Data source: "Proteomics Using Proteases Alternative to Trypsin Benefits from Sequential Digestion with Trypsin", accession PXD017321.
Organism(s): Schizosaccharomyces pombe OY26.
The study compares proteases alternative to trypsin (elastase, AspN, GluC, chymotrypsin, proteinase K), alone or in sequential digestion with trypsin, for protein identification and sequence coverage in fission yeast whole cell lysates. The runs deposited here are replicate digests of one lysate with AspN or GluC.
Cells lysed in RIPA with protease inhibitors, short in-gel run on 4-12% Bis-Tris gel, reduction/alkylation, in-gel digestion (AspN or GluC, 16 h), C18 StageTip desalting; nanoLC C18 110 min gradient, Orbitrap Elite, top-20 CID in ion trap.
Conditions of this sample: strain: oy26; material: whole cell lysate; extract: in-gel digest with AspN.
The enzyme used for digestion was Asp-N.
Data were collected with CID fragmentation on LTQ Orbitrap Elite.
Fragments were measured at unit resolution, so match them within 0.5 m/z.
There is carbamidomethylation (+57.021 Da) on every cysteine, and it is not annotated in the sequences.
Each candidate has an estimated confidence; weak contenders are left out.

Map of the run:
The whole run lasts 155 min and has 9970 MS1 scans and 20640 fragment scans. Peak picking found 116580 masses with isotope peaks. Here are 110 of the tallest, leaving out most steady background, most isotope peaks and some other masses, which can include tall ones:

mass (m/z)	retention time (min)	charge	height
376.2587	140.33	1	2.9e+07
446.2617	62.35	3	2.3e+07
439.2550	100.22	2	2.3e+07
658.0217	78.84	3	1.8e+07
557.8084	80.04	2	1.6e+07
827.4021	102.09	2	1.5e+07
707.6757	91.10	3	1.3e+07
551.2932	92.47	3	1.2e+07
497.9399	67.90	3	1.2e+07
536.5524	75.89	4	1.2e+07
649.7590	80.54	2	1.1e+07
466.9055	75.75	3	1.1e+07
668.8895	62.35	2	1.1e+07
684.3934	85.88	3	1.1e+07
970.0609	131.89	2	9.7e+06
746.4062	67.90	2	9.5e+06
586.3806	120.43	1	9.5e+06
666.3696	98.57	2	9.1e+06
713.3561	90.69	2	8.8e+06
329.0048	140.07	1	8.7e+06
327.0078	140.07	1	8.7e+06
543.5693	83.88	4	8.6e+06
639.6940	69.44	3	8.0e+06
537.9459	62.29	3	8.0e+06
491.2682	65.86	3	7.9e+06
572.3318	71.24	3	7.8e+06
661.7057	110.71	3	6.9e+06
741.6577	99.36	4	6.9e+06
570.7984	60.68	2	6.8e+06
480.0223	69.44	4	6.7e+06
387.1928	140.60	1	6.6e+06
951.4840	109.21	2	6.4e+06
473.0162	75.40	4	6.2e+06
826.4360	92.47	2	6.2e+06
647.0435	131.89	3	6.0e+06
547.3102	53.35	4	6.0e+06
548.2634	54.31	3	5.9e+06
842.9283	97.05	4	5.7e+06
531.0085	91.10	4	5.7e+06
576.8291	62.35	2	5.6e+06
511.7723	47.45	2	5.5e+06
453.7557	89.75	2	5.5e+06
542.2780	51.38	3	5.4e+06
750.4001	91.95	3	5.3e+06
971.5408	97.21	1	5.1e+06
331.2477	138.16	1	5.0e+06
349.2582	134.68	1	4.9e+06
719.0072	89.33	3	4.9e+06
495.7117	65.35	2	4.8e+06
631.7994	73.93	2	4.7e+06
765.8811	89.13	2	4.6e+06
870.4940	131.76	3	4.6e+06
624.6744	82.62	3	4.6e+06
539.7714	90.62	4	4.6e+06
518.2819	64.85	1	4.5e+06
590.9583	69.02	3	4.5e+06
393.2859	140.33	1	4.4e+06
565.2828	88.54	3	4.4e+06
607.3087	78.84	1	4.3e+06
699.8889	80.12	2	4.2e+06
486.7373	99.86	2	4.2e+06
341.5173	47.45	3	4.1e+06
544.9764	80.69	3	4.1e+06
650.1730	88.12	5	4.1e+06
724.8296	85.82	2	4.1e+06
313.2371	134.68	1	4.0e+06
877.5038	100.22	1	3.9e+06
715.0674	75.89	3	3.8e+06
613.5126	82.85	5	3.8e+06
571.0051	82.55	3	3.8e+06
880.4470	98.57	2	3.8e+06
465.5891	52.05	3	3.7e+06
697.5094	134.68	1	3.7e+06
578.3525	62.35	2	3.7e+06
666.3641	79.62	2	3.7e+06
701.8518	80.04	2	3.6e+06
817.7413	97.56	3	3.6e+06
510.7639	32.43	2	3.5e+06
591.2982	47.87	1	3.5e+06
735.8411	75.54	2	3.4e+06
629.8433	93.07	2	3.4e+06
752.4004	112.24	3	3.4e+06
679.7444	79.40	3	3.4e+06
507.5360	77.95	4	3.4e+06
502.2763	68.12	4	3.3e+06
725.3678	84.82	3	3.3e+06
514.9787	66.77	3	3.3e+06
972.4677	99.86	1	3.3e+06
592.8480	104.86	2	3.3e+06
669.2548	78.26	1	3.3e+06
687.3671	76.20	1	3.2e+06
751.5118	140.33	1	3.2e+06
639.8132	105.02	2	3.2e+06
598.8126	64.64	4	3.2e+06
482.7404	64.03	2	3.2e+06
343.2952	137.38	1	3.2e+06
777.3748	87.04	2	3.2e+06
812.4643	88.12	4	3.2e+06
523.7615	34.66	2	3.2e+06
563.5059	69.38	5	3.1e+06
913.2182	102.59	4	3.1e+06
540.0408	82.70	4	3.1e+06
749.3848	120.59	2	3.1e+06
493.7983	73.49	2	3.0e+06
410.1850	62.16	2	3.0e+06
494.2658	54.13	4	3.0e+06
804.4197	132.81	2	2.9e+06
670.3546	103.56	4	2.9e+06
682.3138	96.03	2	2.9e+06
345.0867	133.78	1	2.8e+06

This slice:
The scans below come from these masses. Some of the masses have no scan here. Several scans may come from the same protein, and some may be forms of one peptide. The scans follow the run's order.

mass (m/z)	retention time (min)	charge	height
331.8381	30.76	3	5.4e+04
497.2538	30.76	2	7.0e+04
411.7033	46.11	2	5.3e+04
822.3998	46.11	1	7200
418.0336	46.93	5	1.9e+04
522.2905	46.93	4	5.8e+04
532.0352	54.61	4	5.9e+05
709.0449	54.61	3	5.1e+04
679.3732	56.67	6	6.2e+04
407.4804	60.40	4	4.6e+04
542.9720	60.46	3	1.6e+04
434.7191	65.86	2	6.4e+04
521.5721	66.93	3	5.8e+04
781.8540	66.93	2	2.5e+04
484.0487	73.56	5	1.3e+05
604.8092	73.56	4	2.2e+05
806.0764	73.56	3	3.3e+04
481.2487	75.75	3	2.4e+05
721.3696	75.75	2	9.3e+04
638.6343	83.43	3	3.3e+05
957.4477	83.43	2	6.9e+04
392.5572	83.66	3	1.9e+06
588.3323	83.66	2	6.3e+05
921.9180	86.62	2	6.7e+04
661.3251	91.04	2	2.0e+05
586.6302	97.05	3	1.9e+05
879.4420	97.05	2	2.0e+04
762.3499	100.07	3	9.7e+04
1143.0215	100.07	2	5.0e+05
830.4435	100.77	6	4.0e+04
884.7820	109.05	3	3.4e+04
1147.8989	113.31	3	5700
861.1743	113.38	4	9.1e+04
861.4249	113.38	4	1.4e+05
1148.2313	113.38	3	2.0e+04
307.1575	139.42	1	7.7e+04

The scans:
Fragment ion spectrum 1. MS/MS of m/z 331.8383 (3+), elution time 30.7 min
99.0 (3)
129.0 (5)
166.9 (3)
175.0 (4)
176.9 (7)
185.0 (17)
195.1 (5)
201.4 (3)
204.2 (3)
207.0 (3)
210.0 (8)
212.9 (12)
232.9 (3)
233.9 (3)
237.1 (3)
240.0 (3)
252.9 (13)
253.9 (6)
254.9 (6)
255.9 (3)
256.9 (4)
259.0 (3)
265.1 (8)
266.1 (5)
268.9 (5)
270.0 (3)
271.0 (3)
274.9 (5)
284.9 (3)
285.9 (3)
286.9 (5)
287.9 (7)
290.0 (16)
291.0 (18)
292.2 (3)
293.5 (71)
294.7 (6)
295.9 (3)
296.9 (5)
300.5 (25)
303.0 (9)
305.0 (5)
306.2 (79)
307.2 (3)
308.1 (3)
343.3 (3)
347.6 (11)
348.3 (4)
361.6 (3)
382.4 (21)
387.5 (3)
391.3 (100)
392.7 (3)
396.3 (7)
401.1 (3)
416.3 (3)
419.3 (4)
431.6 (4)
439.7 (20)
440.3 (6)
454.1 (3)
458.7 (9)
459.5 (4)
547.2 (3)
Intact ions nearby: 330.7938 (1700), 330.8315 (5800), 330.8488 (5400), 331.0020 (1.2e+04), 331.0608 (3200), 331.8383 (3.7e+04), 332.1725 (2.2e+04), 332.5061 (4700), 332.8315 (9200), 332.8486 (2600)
Sequences that fit:
#1 DPSFQKSGK, probability 99%
From: Large ribosomal subunit protein uL18A (rpl501, P52822) (or a close relative)
Fragment matches: 185.0 (a_2) | 212.9 (b_2) | 265.1 (y_5-18^2+) | 291.0 (y_3) | 293.5 (y_8^3+) | 347.6 (y_6^2+) | 391.3 (y_7^2+) | 419.3 (y_4) | 439.7 (y_8^2+) | 547.2 (y_5)

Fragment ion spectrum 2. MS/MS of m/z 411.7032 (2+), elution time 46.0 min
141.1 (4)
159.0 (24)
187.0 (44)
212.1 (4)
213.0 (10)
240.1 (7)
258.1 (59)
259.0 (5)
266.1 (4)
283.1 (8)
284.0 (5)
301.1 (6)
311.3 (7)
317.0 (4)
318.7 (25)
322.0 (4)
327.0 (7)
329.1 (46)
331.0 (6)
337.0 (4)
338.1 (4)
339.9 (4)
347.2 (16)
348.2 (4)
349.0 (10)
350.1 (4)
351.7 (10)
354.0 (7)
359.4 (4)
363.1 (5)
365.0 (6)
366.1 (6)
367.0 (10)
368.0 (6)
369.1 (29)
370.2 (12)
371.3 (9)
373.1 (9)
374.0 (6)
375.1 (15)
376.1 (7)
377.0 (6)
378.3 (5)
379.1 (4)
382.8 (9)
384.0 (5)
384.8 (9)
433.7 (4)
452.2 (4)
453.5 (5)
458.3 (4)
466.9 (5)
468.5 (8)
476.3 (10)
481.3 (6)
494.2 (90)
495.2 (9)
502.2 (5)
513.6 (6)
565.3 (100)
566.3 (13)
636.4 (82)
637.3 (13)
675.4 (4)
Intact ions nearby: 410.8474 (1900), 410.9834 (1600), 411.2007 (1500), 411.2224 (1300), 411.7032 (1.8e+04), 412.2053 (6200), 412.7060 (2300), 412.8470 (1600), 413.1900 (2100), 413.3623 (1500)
Sequences that fit:
#1 DAAAFKAE, probability 99%
From: Large ribosomal subunit protein uL18A (rpl501, P52822) (or a close relative)
Fragment matches: 159.0 (a_2) | 187.0 (b_2) | 240.1 (b_3-18) | 258.1 (b_3) | 283.1 (y_5^2+) | 301.1 (a_4) | 318.7 (y_6^2+) | 329.1 (b_4) | 347.2 (y_3) | 458.3 (b_5-18) | 476.3 (b_5 or y_4-18) | 494.2 (y_4) | 495.2 (y_4 M+1) | 565.3 (y_5) | 566.3 (y_5 M+1) | 636.4 (y_6) | 637.3 (y_6 M+1) | 675.4 (b_7)

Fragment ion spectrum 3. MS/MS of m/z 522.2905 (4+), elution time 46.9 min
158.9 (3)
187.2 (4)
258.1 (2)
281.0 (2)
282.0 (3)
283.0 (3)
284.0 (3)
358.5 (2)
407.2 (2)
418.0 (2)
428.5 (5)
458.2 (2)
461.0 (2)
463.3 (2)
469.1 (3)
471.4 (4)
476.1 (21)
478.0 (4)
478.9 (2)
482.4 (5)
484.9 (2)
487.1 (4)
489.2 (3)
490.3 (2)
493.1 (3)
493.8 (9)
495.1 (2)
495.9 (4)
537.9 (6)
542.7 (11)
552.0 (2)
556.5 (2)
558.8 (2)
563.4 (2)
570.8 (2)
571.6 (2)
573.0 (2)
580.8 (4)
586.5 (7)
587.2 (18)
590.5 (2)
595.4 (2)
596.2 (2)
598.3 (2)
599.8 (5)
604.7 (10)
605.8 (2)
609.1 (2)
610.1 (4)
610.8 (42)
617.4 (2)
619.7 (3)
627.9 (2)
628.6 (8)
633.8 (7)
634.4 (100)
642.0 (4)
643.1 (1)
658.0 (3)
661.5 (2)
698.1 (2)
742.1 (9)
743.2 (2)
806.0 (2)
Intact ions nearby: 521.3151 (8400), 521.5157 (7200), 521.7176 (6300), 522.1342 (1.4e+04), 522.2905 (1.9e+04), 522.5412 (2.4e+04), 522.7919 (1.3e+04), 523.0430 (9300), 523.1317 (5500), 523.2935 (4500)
Sequences that fit:
#1 DAAAFKAESLKHTQRKLTA, probability 99%
From: Large ribosomal subunit protein uL18A (rpl501, P52822)
Fragment matches: 187.2 (b_2) | 258.1 (b_3) | 476.1 (b_5) | 493.8 (b_10-18^2+) | 587.2 (y_15^3+ or b_6-17) | 604.7 (y_16-18^3+ or b_6) | 610.8 (y_16^3+) | 634.4 (y_17^3+) | 642.0 (y_11^2+) | 742.1 (y_13^2+)

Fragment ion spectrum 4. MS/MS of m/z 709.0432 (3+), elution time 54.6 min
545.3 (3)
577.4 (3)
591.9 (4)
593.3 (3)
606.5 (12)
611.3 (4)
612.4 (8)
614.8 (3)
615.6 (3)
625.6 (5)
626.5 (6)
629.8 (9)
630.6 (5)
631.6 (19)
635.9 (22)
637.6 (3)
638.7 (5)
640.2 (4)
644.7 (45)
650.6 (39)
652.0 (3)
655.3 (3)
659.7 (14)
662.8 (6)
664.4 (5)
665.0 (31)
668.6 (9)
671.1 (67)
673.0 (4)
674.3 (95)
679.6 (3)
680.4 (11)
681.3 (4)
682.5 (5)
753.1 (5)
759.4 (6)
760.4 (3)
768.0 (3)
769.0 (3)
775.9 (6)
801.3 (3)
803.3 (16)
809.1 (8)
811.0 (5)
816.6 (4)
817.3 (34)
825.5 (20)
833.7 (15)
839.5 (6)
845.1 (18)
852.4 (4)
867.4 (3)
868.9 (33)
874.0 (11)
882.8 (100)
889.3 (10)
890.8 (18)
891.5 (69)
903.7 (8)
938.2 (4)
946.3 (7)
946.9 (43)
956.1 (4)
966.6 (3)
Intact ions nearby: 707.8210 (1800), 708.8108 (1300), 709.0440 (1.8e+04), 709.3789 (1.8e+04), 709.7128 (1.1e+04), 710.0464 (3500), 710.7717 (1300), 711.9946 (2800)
Sequences that fit:
#1 DVGLKRTSTGSRVFGAMKGAS, probability 90%
From: Large ribosomal subunit protein uL18A (rpl501, P52822) (or a close relative)
Fragment matches: 629.8 (b_12^2+) | 631.6 (b_18^3+) | 650.6 (b_19^3+) | 674.3 (b_20^3+) | 817.3 (b_16^2+) | 867.4 (y_9) | 882.8 (b_17^2+) | 946.9 (b_18^2+)

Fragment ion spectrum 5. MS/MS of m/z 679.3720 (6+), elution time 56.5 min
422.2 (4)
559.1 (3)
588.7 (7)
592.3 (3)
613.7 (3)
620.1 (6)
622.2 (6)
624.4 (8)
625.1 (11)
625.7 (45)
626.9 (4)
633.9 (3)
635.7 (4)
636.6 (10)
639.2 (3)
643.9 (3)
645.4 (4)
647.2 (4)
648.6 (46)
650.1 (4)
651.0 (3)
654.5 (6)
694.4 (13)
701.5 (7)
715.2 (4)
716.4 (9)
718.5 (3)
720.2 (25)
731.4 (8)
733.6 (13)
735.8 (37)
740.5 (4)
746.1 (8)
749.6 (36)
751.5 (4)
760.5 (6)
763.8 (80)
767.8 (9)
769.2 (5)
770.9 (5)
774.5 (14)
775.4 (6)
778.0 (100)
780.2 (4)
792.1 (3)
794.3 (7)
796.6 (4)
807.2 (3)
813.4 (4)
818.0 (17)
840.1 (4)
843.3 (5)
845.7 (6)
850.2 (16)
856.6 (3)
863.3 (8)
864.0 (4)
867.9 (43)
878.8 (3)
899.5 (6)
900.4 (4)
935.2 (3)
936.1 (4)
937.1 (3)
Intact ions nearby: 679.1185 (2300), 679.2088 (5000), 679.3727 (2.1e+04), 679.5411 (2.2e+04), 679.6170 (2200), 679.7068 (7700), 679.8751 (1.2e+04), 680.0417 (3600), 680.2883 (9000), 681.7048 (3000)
Sequences that fit:
#1 DAAAFKAESLKHTQRKLTAEERKERFNAKVIEAGRA picked at isotope +1, probability 55%
#2 DAAAFKAESLKHTQRKLTAEERKERFN[Deamidated]AKVIEAGRA, probability 15%
The 1 Da shift has two readings: isotope or deamidation.
From: Large ribosomal subunit protein uL18A (rpl501, P52822), if the peptide is right
Fragment matches, taking the likeliest candidate: 763.8 (y_20^3+)

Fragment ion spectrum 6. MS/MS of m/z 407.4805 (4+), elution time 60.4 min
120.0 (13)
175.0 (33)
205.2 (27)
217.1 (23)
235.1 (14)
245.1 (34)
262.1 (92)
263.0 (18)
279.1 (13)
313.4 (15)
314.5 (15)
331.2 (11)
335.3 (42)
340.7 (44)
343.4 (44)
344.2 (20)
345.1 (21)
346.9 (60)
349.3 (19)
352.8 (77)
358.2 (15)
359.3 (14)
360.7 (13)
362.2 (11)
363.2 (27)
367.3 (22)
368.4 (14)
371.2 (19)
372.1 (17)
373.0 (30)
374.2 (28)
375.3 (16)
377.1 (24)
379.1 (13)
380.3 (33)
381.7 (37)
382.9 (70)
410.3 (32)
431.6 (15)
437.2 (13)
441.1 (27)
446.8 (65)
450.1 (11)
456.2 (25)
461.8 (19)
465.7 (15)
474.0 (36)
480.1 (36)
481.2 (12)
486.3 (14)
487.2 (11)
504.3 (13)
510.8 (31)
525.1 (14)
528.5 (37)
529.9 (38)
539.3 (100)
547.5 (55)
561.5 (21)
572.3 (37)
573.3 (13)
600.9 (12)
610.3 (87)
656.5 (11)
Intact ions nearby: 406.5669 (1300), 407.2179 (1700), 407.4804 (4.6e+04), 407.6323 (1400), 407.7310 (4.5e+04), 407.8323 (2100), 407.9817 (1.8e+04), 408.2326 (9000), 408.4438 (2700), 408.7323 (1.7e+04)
Sequences that fit:
#1 PFIKAVKSSPYFSR, probability 99%
From: Large ribosomal subunit protein uL18A (rpl501, P52822) (or a close relative)
Fragment matches: 120.0 (imm F) | 175.0 (y_1) | 217.1 (a_2) | 245.1 (b_2) | 262.1 (y_2) | 335.3 (y_5^2+) | 352.8 (b_10^3+) | 358.2 (b_3) | 480.1 (b_9^2+) | 486.3 (b_4 or y_8^2+) | 510.8 (y_13^3+) | 528.5 (b_10^2+) | 572.3 (y_4) | 573.3 (y_4 M+1) | 610.3 (b_11^2+) | 656.5 (b_6)

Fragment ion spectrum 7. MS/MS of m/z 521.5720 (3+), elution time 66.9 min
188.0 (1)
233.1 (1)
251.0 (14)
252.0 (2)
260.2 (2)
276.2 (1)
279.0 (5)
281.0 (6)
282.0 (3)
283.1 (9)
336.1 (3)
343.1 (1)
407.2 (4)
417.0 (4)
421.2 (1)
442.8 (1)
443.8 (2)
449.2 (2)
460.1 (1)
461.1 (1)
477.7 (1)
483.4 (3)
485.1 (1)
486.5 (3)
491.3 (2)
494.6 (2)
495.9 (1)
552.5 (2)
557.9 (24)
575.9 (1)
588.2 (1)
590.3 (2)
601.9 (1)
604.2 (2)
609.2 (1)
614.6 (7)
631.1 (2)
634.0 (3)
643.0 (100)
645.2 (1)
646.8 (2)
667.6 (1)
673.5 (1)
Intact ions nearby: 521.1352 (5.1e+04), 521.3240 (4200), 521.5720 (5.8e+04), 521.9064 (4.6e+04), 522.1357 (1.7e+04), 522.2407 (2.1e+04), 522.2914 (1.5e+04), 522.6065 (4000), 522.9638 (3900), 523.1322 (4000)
Sequences that fit:
#1 DYGIDLGRNVCHGS, probability 90%
From: Nucleoside diphosphate kinase (ndk1, P49740)
Fragment matches: 251.0 (a_2) | 279.0 (b_2) | 283.1 (y_3-17 or b_5^2+) | 336.1 (b_3) | 443.8 (y_8^2+) | 483.4 (y_13^3+) | 491.3 (y_9-18^2+) | 557.9 (y_10^2+) | 614.6 (y_11^2+) | 643.0 (y_12^2+)

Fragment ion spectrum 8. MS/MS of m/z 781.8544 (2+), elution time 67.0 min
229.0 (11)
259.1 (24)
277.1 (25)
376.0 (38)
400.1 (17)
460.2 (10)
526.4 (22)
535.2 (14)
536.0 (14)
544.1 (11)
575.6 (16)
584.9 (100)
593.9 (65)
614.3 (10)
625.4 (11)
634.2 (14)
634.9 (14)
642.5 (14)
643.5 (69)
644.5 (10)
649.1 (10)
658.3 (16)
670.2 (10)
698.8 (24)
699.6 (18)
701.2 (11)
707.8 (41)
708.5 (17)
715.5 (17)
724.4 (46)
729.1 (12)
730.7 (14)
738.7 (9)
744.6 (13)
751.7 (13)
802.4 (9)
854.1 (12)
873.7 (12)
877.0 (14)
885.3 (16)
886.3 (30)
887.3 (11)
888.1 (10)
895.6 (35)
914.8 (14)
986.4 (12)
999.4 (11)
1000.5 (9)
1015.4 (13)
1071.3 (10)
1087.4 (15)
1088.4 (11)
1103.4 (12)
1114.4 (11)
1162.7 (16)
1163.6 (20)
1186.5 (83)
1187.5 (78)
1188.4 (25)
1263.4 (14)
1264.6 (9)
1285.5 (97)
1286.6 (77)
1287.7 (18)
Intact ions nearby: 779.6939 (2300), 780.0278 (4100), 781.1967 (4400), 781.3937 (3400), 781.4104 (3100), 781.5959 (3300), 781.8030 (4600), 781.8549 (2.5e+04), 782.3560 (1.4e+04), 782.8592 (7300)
Sequences that fit:
#1 DYGIDLGRNVCHGS, probability 90%
From: Nucleoside diphosphate kinase (ndk1, P49740)
Fragment matches: 460.2 (y_4) | 614.3 (y_11^2+) | 724.4 (y_13^2+) | 886.3 (y_8) | 887.3 (y_8 M+1) | 986.4 (b_9-18) | 999.4 (y_9) | 1000.5 (y_9 M+1) | 1103.4 (b_10) | 1114.4 (y_10) | 1263.4 (b_11) | 1264.6 (b_11 M+1)

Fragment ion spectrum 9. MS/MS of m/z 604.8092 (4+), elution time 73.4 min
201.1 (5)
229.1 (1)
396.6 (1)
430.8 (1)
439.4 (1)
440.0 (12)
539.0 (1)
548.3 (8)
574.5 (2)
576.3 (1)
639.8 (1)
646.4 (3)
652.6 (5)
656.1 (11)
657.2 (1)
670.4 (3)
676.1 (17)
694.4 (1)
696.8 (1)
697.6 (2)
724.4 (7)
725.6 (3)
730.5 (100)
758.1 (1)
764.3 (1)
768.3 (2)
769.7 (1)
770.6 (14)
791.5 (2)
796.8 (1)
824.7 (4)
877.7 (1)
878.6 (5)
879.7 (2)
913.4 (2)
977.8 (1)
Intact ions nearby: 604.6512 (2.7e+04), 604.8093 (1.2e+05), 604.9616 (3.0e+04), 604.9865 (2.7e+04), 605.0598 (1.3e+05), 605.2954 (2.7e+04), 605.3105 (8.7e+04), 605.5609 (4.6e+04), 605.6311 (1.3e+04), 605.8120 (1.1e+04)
Sequences that fit:
#1 DIYAEAYAKIREDPSFQKSGK, probability 90%
From: Large ribosomal subunit protein uL18A (rpl501, P52822) (or a close relative)
Fragment matches: 201.1 (a_2) | 440.0 (y_8^2+) | 676.1 (y_18^3+) | 730.5 (y_19^3+) | 878.6 (y_8) | 879.7 (y_8 M+1)

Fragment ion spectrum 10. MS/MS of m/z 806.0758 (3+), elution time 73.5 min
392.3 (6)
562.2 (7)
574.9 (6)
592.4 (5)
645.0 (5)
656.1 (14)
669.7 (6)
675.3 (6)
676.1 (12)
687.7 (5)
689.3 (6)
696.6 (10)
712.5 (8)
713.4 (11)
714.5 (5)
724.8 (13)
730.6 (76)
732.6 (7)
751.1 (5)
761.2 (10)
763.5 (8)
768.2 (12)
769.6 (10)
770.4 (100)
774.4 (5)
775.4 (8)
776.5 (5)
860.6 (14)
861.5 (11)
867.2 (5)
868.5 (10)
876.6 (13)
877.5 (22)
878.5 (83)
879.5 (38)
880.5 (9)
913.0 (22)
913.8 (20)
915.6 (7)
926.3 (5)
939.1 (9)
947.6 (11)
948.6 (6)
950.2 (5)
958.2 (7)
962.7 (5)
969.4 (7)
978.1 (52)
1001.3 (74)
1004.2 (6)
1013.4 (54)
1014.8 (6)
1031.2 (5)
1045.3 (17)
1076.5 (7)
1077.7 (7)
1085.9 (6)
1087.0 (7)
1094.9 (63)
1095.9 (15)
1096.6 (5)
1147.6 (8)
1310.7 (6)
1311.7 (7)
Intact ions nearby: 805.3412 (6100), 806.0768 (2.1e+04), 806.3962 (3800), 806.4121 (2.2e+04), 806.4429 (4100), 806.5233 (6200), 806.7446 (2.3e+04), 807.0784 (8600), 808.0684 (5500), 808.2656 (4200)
Sequences that fit:
#1 DIYAEAYAKIREDPSFQKSGK, probability 90%
From: Large ribosomal subunit protein uL18A (rpl501, P52822) (or a close relative)
Fragment matches: 392.3 (b_3) | 592.4 (b_5) | 696.6 (y_12^2+) | 712.5 (b_12^2+) | 763.5 (y_7-18) | 868.5 (y_15-18^2+) | 877.5 (y_15^2+) | 878.5 (y_8) | 879.5 (y_8 M+1) | 913.0 (y_16^2+) | 1013.4 (y_18^2+) | 1094.9 (y_19^2+)

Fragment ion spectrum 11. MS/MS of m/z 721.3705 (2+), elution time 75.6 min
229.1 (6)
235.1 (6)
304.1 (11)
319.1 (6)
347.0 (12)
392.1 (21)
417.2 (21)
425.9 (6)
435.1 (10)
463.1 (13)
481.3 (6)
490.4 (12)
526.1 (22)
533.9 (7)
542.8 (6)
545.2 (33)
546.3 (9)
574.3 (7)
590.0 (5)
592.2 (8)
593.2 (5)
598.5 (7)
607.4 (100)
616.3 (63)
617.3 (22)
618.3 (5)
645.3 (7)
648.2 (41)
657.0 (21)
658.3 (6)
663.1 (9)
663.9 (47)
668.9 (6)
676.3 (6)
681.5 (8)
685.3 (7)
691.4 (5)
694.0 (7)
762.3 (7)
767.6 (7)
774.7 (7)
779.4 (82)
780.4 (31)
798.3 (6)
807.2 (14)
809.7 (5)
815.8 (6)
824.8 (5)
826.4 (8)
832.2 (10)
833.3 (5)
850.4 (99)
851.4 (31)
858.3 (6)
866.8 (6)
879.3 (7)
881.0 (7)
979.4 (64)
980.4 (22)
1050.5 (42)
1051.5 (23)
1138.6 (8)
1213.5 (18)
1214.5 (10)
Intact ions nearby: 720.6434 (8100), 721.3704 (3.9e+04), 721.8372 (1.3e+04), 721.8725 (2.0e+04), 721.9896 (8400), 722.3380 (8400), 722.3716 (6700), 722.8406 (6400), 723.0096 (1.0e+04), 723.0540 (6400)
Against scan 10, this peptide measures about 974.48 Da lighter. Shared peaks include scan 10's b_3 and b_5. Shifted by that mass, divided by the ion's charge: that scan's y_16^2+ to 425.9 (y_7^2+ here), y_18^2+ to 526.1 (y_9^2+ here), y_19^2+ to 607.4 (y_10^2+ here).
Sequences that fit:
#1 DIYAEAYAKIRE, probability 99%
From: Large ribosomal subunit protein uL18A (rpl501, P52822) (or a close relative)
Fragment matches: 229.1 (b_2) | 304.1 (y_2) | 392.1 (b_3) | 417.2 (y_3) | 425.9 (y_7^2+) | 435.1 (a_4) | 463.1 (b_4) | 490.4 (y_8^2+) | 526.1 (y_9^2+) | 545.2 (y_4) | 546.3 (y_4 M+1) | 592.2 (b_5) | 607.4 (y_10^2+) | 616.3 (y_5) | 617.3 (y_5 M+1) | 645.3 (b_6-18) | 648.2 (b_11^2+) | 663.1 (b_6) | 663.9 (y_11^2+) | 762.3 (y_6-17) | 779.4 (y_6) | 780.4 (y_6 M+1) | 798.3 (a_7) | 826.4 (b_7) | 850.4 (y_7) | 851.4 (y_7 M+1) | 879.3 (b_8-18) | 979.4 (y_8) | 980.4 (y_8 M+1) | 1050.5 (y_9) | 1051.5 (y_9 M+1) | 1138.6 (b_10) | 1213.5 (y_10) | 1214.5 (y_10 M+1)

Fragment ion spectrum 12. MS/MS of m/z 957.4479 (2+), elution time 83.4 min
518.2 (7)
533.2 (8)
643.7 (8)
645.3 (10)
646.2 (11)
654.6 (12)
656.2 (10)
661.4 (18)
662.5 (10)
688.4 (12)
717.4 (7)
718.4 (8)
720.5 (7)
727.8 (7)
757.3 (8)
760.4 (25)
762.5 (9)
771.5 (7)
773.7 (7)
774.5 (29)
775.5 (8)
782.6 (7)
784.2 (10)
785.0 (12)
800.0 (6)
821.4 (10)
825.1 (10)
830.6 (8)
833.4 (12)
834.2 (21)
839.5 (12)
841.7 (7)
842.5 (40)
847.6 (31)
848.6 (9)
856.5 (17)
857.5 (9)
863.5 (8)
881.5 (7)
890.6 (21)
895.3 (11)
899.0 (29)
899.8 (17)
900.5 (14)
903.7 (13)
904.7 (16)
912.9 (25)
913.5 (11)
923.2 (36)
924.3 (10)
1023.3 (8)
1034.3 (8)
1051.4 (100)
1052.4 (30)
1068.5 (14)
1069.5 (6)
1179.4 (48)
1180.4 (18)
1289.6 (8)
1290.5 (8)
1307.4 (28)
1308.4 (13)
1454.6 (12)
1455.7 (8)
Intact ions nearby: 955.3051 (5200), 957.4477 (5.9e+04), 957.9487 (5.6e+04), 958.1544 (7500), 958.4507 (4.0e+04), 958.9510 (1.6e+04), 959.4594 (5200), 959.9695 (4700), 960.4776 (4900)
Sequences that fit:
#1 DDDEERYQKQFSGLIA, probability 99%
From: Large ribosomal subunit protein uL18A (rpl501, P52822) (or a close relative)
Fragment matches: 717.4 (y_7-18) | 720.5 (y_12^2+) | 727.8 (b_11^2+) | 760.4 (b_6) | 785.0 (y_13^2+) | 800.0 (b_13^2+) | 842.5 (y_14^2+) | 856.5 (b_14^2+) | 863.5 (y_8) | 895.3 (a_7) | 923.2 (b_7) | 924.3 (b_7 M+1) | 1023.3 (a_8) | 1034.3 (b_8-17) | 1051.4 (b_8) | 1052.4 (b_8 M+1) | 1179.4 (b_9) | 1180.4 (b_9 M+1) | 1289.6 (b_10-18) | 1307.4 (b_10) | 1308.4 (b_10 M+1) | 1454.6 (b_11) | 1455.7 (b_11 M+1)

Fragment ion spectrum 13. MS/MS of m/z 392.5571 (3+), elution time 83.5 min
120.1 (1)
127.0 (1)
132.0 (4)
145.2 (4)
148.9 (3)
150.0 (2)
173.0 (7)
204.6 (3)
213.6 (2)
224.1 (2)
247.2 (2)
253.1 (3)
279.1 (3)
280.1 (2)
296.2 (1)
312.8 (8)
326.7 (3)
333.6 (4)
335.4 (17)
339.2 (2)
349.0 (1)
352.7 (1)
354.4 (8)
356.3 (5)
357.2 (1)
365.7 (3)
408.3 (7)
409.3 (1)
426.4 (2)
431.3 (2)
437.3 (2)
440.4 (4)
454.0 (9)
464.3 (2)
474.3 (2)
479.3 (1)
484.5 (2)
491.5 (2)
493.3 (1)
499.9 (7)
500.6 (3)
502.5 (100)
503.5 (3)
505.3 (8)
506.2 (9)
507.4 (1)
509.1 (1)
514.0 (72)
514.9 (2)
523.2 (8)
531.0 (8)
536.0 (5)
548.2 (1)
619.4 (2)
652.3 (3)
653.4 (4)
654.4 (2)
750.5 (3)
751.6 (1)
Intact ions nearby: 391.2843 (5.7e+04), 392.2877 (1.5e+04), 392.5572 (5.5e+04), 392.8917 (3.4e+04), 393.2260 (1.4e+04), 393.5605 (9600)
Sequences that fit:
#1 DGPRPFKVFL, probability 99%
From: Large ribosomal subunit protein uL18A (rpl501, P52822) (or a close relative)
Fragment matches: 132.0 (y_1) | 173.0 (b_2) | 279.1 (y_2) | 335.4 (y_8^3+ or b_6^2+) | 454.0 (y_7^2+) | 502.5 (y_8^2+) | 505.3 (b_5-18) | 506.2 (y_4) | 507.4 (y_4 M+1) | 514.0 (b_9-18^2+) | 523.2 (b_5) | 652.3 (b_6-18) | 653.4 (y_5) | 654.4 (y_5 M+1) | 750.5 (y_6) | 751.6 (y_6 M+1)

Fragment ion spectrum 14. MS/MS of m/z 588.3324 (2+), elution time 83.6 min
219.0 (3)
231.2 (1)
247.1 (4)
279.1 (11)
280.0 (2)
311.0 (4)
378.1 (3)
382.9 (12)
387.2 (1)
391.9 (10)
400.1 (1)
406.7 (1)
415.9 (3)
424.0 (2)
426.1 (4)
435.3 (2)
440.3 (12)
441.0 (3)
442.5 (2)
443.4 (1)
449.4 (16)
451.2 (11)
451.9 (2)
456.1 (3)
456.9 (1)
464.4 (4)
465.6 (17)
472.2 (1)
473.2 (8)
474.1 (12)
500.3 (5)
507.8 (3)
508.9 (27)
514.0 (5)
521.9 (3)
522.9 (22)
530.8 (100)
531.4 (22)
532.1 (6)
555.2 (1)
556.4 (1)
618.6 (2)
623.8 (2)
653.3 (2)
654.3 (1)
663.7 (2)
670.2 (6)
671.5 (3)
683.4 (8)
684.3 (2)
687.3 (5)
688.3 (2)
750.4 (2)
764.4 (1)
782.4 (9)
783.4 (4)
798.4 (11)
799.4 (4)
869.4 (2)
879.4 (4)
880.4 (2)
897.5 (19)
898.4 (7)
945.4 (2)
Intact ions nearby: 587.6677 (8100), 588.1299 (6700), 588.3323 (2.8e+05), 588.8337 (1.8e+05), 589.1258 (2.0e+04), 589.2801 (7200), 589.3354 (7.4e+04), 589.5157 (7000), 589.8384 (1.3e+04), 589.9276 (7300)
Sequences that fit:
#1 DGPRPFKVFL, probability 99%
From: Large ribosomal subunit protein uL18A (rpl501, P52822) (or a close relative)
Fragment matches: 279.1 (y_2) | 378.1 (y_3) | 426.1 (b_4) | 440.3 (b_8-18^2+) | 449.4 (b_8^2+) | 522.9 (b_9^2+) | 530.8 (y_9^2+) | 670.2 (b_6) | 798.4 (b_7) | 799.4 (b_7 M+1) | 879.4 (b_8-18) | 897.5 (b_8) | 898.4 (b_8 M+1)

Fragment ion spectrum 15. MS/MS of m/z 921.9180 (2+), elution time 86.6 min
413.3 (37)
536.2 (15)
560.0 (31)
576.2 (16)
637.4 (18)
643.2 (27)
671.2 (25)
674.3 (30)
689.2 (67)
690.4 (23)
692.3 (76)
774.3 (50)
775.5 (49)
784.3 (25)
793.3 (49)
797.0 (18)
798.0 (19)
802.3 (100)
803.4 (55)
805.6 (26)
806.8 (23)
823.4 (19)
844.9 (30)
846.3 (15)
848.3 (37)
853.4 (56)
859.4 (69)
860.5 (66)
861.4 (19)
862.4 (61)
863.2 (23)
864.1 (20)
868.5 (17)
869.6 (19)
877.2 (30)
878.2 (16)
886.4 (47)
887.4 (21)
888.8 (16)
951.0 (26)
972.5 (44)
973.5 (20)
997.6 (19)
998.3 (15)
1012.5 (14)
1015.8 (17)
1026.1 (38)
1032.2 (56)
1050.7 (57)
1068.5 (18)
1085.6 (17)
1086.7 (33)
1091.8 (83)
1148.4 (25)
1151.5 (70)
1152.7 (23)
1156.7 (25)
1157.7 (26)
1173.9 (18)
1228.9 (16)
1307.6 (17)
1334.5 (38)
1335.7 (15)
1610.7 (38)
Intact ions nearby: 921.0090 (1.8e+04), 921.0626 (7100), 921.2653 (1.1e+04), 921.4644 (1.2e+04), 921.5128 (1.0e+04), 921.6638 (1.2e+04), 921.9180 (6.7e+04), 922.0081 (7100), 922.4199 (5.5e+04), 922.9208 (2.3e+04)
Sequences that fit:
#1 DKYEGVTEPEGEFELT, probability 98%
From: Large ribosomal subunit protein uL18A (rpl501, P52822) (or a close relative)
Fragment matches: 536.2 (b_4) | 576.2 (b_5-17) | 674.3 (b_6-18) | 692.3 (b_6) | 793.3 (b_7) | 862.4 (b_15^2+) | 1050.7 (y_9) | 1148.4 (b_10) | 1151.5 (y_10) | 1152.7 (y_10 M+1) | 1307.6 (y_12) | 1334.5 (b_12) | 1610.7 (b_14)

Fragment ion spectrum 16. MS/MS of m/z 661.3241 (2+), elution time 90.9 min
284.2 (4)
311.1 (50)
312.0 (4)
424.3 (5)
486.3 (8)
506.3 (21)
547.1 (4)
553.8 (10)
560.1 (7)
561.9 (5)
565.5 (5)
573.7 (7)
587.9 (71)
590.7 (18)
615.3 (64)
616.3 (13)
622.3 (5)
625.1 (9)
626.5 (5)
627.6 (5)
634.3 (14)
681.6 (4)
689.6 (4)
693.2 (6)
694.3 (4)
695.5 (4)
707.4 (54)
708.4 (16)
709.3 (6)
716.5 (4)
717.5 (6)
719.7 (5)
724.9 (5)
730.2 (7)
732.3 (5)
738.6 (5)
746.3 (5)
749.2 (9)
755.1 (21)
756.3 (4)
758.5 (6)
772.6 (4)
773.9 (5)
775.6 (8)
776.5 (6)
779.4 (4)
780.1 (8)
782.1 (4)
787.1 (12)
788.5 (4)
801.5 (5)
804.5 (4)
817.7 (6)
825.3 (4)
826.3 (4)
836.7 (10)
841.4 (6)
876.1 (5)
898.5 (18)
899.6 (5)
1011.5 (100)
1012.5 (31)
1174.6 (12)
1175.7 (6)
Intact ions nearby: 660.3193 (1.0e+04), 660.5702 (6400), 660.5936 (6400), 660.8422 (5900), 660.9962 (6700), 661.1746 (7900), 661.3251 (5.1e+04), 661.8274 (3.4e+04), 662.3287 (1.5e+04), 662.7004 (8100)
Sequences that fit:
#1 DRTIEPWIYE, probability 99%
From: Nucleoside diphosphate kinase (ndk1, P49740)
Fragment matches: 311.1 (y_2) | 424.3 (y_3) | 486.3 (b_4) | 506.3 (b_8^2+) | 587.9 (b_9^2+) | 615.3 (b_5) | 616.3 (b_5 M+1) | 707.4 (y_5) | 708.4 (y_5 M+1) | 898.5 (b_7) | 899.6 (b_7 M+1) | 1011.5 (b_8) | 1012.5 (b_8 M+1) | 1174.6 (b_9) | 1175.7 (b_9 M+1)

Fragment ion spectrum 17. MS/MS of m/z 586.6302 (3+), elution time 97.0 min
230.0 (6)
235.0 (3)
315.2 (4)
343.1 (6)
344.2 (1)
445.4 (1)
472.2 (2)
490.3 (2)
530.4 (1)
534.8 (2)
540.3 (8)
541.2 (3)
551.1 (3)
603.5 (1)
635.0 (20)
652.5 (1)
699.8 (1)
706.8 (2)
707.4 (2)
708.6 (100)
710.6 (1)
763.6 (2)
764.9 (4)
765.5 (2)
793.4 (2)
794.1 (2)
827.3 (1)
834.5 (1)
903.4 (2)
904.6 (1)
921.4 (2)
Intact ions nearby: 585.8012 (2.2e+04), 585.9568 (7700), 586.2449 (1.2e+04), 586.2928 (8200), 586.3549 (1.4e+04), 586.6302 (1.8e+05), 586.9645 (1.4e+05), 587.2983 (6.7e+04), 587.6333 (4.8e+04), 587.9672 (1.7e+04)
Sequences that fit:
#1 DGGLFIPHSPNRFPGF, probability 90%
From: Large ribosomal subunit protein uL18A (rpl501, P52822) (or a close relative)
Fragment matches: 230.0 (b_3) | 315.2 (a_4) | 343.1 (b_4) | 472.2 (b_5-18) | 490.3 (b_5) | 635.0 (y_11^2+) | 708.6 (y_12^2+) | 764.9 (y_13^2+) | 903.4 (y_8-18) | 904.6 (y_8-18 M+1) | 921.4 (y_8)

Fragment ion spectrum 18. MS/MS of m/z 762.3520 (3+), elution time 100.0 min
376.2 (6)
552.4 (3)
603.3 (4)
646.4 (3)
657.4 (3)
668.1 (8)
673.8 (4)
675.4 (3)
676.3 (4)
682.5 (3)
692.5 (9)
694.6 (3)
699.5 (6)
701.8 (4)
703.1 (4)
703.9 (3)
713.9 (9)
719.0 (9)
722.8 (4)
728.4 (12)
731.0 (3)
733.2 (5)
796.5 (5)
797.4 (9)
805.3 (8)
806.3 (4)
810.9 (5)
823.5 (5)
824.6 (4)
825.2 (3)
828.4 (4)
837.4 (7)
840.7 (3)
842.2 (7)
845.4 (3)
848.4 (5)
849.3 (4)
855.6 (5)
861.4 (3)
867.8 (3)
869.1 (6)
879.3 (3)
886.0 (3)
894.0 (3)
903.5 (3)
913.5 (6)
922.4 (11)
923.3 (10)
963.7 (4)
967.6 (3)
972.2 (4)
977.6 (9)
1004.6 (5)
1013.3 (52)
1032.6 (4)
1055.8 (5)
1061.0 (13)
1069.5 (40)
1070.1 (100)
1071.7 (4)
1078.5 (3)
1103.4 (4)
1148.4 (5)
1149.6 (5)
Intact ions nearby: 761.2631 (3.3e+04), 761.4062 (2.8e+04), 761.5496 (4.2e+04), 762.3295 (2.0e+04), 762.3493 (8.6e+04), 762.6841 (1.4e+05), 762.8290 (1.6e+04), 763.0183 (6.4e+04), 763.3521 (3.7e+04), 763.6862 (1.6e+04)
Sequences that fit:
#1 DKYEGVTEPEGEFELTEAIE, probability 90%
From: Large ribosomal subunit protein uL18A (rpl501, P52822) (or a close relative)
Fragment matches: 668.1 (b_12^2+) | 692.5 (b_6) | 922.4 (b_8) | 977.6 (b_17^2+) | 1013.3 (b_18^2+) | 1061.0 (b_19-17^2+ or b_19-18^2+) | 1069.5 (b_19^2+) | 1148.4 (b_10)

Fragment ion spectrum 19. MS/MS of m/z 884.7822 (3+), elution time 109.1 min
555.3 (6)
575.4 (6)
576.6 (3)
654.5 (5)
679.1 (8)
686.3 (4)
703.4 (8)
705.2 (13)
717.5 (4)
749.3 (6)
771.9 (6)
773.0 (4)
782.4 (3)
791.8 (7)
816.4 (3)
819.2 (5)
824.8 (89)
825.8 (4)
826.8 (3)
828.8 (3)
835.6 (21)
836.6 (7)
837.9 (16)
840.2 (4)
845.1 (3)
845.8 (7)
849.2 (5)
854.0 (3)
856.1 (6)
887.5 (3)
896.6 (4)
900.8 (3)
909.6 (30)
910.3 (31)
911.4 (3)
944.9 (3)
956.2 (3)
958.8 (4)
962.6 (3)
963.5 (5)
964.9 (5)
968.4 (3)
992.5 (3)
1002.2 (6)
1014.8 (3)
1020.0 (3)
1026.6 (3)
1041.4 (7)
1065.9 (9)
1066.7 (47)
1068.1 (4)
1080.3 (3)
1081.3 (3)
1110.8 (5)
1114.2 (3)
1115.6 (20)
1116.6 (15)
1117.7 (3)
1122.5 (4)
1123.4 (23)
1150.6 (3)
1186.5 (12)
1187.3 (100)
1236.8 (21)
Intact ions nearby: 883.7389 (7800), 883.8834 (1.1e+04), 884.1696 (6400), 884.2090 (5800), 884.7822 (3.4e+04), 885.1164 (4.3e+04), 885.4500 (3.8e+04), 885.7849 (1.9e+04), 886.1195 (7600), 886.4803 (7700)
Sequences that fit:
#1 DSIESANREIKLWFQPSEIQVY, probability 90%
From: Nucleoside diphosphate kinase (ndk1, P49740)
Fragment matches: 824.8 (b_21^3+) | 835.6 (y_7) | 836.6 (y_7 M+1) | 909.6 (b_15^2+) | 963.5 (y_8) | 1065.9 (b_18^2+) | 1115.6 (b_10) | 1116.6 (b_10 M+1) | 1186.5 (b_20^2+)

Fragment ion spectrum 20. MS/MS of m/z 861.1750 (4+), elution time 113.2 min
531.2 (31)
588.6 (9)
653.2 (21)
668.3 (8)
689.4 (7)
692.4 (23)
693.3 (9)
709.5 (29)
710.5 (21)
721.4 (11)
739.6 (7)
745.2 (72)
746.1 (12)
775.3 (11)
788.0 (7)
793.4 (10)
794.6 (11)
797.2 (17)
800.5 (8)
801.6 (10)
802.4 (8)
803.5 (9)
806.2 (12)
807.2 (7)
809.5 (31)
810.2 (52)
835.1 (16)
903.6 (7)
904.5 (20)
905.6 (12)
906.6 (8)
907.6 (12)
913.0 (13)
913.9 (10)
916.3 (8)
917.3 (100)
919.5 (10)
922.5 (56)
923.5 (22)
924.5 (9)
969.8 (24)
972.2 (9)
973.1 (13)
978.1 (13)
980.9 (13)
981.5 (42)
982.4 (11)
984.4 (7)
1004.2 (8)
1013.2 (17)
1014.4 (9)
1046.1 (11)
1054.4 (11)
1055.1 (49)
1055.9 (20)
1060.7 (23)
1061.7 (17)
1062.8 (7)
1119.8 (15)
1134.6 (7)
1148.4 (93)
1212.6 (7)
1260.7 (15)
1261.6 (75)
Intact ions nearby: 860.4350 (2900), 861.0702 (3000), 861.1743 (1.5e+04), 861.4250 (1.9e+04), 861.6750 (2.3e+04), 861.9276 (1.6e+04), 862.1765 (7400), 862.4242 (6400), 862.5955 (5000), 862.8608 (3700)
Relative to scan 18, the neutral mass is about 1156.64 Da heavier. The peaks in common include scan 18's b_6, b_8, b_10 and b_18^2+.
Sequences that fit:
#1 DKYEGVTEPEGEFELTEAIEDGPRPFKVFL, probability 99%
From: Large ribosomal subunit protein uL18A (rpl501, P52822) (or a close relative)
Fragment matches: 531.2 (y_9^2+) | 588.6 (y_10^2+) | 653.2 (y_5 or y_11^2+) | 692.4 (b_6) | 693.3 (b_6 M+1) | 709.5 (y_12^2+) | 745.2 (y_13^2+) | 775.3 (b_7-18) | 793.4 (b_7) | 806.2 (b_14^2+) | 809.5 (y_14^2+) | 913.0 (b_16^2+) | 922.5 (b_8) | 923.5 (b_8 M+1) | 969.8 (y_26^3+) | 980.9 (y_17^2+) | 1004.2 (b_18-18^2+) | 1013.2 (b_18^2+) | 1055.1 (y_18^2+) | 1060.7 (y_9) | 1061.7 (y_9 M+1) | 1148.4 (b_10) | 1260.7 (y_22^2+)

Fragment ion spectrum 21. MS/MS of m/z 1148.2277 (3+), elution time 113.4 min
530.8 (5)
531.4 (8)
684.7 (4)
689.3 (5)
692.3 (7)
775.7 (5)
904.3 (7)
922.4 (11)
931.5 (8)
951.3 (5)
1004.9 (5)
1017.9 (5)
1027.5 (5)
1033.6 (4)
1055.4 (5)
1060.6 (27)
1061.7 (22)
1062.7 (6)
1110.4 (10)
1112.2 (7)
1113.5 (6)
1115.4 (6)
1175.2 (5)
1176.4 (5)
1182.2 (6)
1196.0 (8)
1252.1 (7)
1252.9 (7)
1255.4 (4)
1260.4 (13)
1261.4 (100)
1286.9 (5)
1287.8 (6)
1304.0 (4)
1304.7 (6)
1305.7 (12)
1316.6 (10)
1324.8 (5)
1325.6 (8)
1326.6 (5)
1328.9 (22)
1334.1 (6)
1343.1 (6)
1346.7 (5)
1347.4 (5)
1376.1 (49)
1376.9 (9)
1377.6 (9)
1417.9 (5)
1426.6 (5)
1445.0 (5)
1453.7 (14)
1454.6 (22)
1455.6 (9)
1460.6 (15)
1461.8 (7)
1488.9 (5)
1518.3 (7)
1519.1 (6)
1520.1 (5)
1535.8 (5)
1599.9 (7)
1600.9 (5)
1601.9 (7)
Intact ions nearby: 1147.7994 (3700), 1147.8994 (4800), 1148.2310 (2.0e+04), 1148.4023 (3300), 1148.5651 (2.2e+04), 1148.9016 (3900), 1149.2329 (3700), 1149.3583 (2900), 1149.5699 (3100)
Sequences that fit:
#1 DKYEGVTEPEGEFELTEAIEDGPRPFKVFL picked at isotope +1, probability 40%
From: Large ribosomal subunit protein uL18A (rpl501, P52822) (or a close relative), if the peptide is right
Fragment matches: 692.3 (b_6) | 922.4 (b_8) | 1060.6 (y_9) | 1061.7 (y_9 M+1) | 1110.4 (y_19-18^2+ or y_19-17^2+) | 1260.4 (y_22^2+ or b_23-17^2+) | 1304.7 (y_11) | 1325.6 (y_23^2+) | 1346.7 (b_24^2+) | 1376.1 (y_24^2+) | 1417.9 (y_12) | 1453.7 (y_26^2+ or a_13) | 1488.9 (y_13) | 1518.3 (y_27^2+)

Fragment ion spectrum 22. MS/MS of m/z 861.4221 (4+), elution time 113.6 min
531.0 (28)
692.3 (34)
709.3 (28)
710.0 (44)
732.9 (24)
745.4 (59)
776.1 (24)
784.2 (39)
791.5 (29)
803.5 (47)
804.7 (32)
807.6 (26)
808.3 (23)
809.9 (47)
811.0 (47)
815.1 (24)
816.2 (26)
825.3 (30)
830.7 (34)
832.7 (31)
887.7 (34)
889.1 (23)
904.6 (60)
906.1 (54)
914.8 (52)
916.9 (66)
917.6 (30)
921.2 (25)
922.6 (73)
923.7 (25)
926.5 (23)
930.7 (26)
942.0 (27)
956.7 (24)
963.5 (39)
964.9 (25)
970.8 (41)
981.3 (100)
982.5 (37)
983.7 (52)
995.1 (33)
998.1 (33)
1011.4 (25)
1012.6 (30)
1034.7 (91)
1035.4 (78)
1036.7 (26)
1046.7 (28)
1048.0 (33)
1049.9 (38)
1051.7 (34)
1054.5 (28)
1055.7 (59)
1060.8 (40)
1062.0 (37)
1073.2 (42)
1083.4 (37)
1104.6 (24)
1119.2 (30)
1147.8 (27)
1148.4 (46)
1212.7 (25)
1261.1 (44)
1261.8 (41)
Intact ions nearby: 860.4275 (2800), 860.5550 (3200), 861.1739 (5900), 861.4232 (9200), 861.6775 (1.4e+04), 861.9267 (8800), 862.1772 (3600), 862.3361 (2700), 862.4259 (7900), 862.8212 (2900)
Sequences that fit: none found

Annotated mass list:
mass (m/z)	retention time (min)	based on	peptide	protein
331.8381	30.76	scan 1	DPSFQKSGK	rpl501 (or a close relative)
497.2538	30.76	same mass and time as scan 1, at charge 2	DPSFQKSGK	rpl501 (or a close relative)
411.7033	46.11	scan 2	DAAAFKAE	rpl501 (or a close relative)
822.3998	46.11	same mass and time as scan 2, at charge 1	DAAAFKAE	rpl501 (or a close relative)
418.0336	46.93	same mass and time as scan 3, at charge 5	DAAAFKAESLKHTQRKLTA	rpl501
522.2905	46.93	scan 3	DAAAFKAESLKHTQRKLTA	rpl501
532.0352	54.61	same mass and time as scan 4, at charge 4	DVGLKRTSTGSRVFGAMKGAS	rpl501 (or a close relative)
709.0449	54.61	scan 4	DVGLKRTSTGSRVFGAMKGAS	rpl501 (or a close relative)
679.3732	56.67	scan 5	DAAAFKAESLKHTQRKLTAEERKERFNAKVIEAGRA picked at isotope +1 (uncertain)	rpl501, if the peptide is right
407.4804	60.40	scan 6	PFIKAVKSSPYFSR	rpl501 (or a close relative)
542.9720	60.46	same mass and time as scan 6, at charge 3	PFIKAVKSSPYFSR	rpl501 (or a close relative)
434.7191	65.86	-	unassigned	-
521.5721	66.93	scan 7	DYGIDLGRNVCHGS	ndk1
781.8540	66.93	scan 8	DYGIDLGRNVCHGS	ndk1
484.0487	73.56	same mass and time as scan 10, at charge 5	DIYAEAYAKIREDPSFQKSGK	rpl501 (or a close relative)
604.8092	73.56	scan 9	DIYAEAYAKIREDPSFQKSGK	rpl501 (or a close relative)
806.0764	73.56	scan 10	DIYAEAYAKIREDPSFQKSGK	rpl501 (or a close relative)
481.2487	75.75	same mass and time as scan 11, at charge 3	DIYAEAYAKIRE	rpl501 (or a close relative)
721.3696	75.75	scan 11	DIYAEAYAKIRE	rpl501 (or a close relative)
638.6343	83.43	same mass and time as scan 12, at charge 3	DDDEERYQKQFSGLIA	rpl501 (or a close relative)
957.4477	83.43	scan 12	DDDEERYQKQFSGLIA	rpl501 (or a close relative)
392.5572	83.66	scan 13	DGPRPFKVFL	rpl501 (or a close relative)
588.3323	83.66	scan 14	DGPRPFKVFL	rpl501 (or a close relative)
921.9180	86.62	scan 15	DKYEGVTEPEGEFELT	rpl501 (or a close relative)
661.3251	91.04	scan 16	DRTIEPWIYE	ndk1
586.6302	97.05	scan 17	DGGLFIPHSPNRFPGF	rpl501 (or a close relative)
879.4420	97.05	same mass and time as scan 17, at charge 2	DGGLFIPHSPNRFPGF	rpl501 (or a close relative)
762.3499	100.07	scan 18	DKYEGVTEPEGEFELTEAIE	rpl501 (or a close relative)
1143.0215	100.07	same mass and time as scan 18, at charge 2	DKYEGVTEPEGEFELTEAIE	rpl501 (or a close relative)
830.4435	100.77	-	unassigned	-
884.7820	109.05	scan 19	DSIESANREIKLWFQPSEIQVY	ndk1
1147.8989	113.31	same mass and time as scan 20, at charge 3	DKYEGVTEPEGEFELTEAIEDGPRPFKVFL	rpl501 (or a close relative)
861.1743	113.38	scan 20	DKYEGVTEPEGEFELTEAIEDGPRPFKVFL	rpl501 (or a close relative)
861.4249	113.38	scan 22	unassigned	-
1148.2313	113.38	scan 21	DKYEGVTEPEGEFELTEAIEDGPRPFKVFL picked at isotope +1 (only a guess)	rpl501 (or a close relative), if the peptide is right
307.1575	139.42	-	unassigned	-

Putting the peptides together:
- Scans 1, 2, 3, 4, 6, 9, 10, 11, 12, 13, 14, 15, 17, 18 and 20: 13 peptides of Large ribosomal subunit protein uL18A (rpl501, P52822). These scans cover residues 2-15, 117-183, 213-228 and 238-277 of its 294 residues. 12 of the peptides could also come from a close relative. Scans 5 and 21 may belong here too.
- Scans 7, 8, 16 and 19: 3 peptides of Nucleoside diphosphate kinase (ndk1, P49740). These scans cover residues 106-151 of its 151 residues.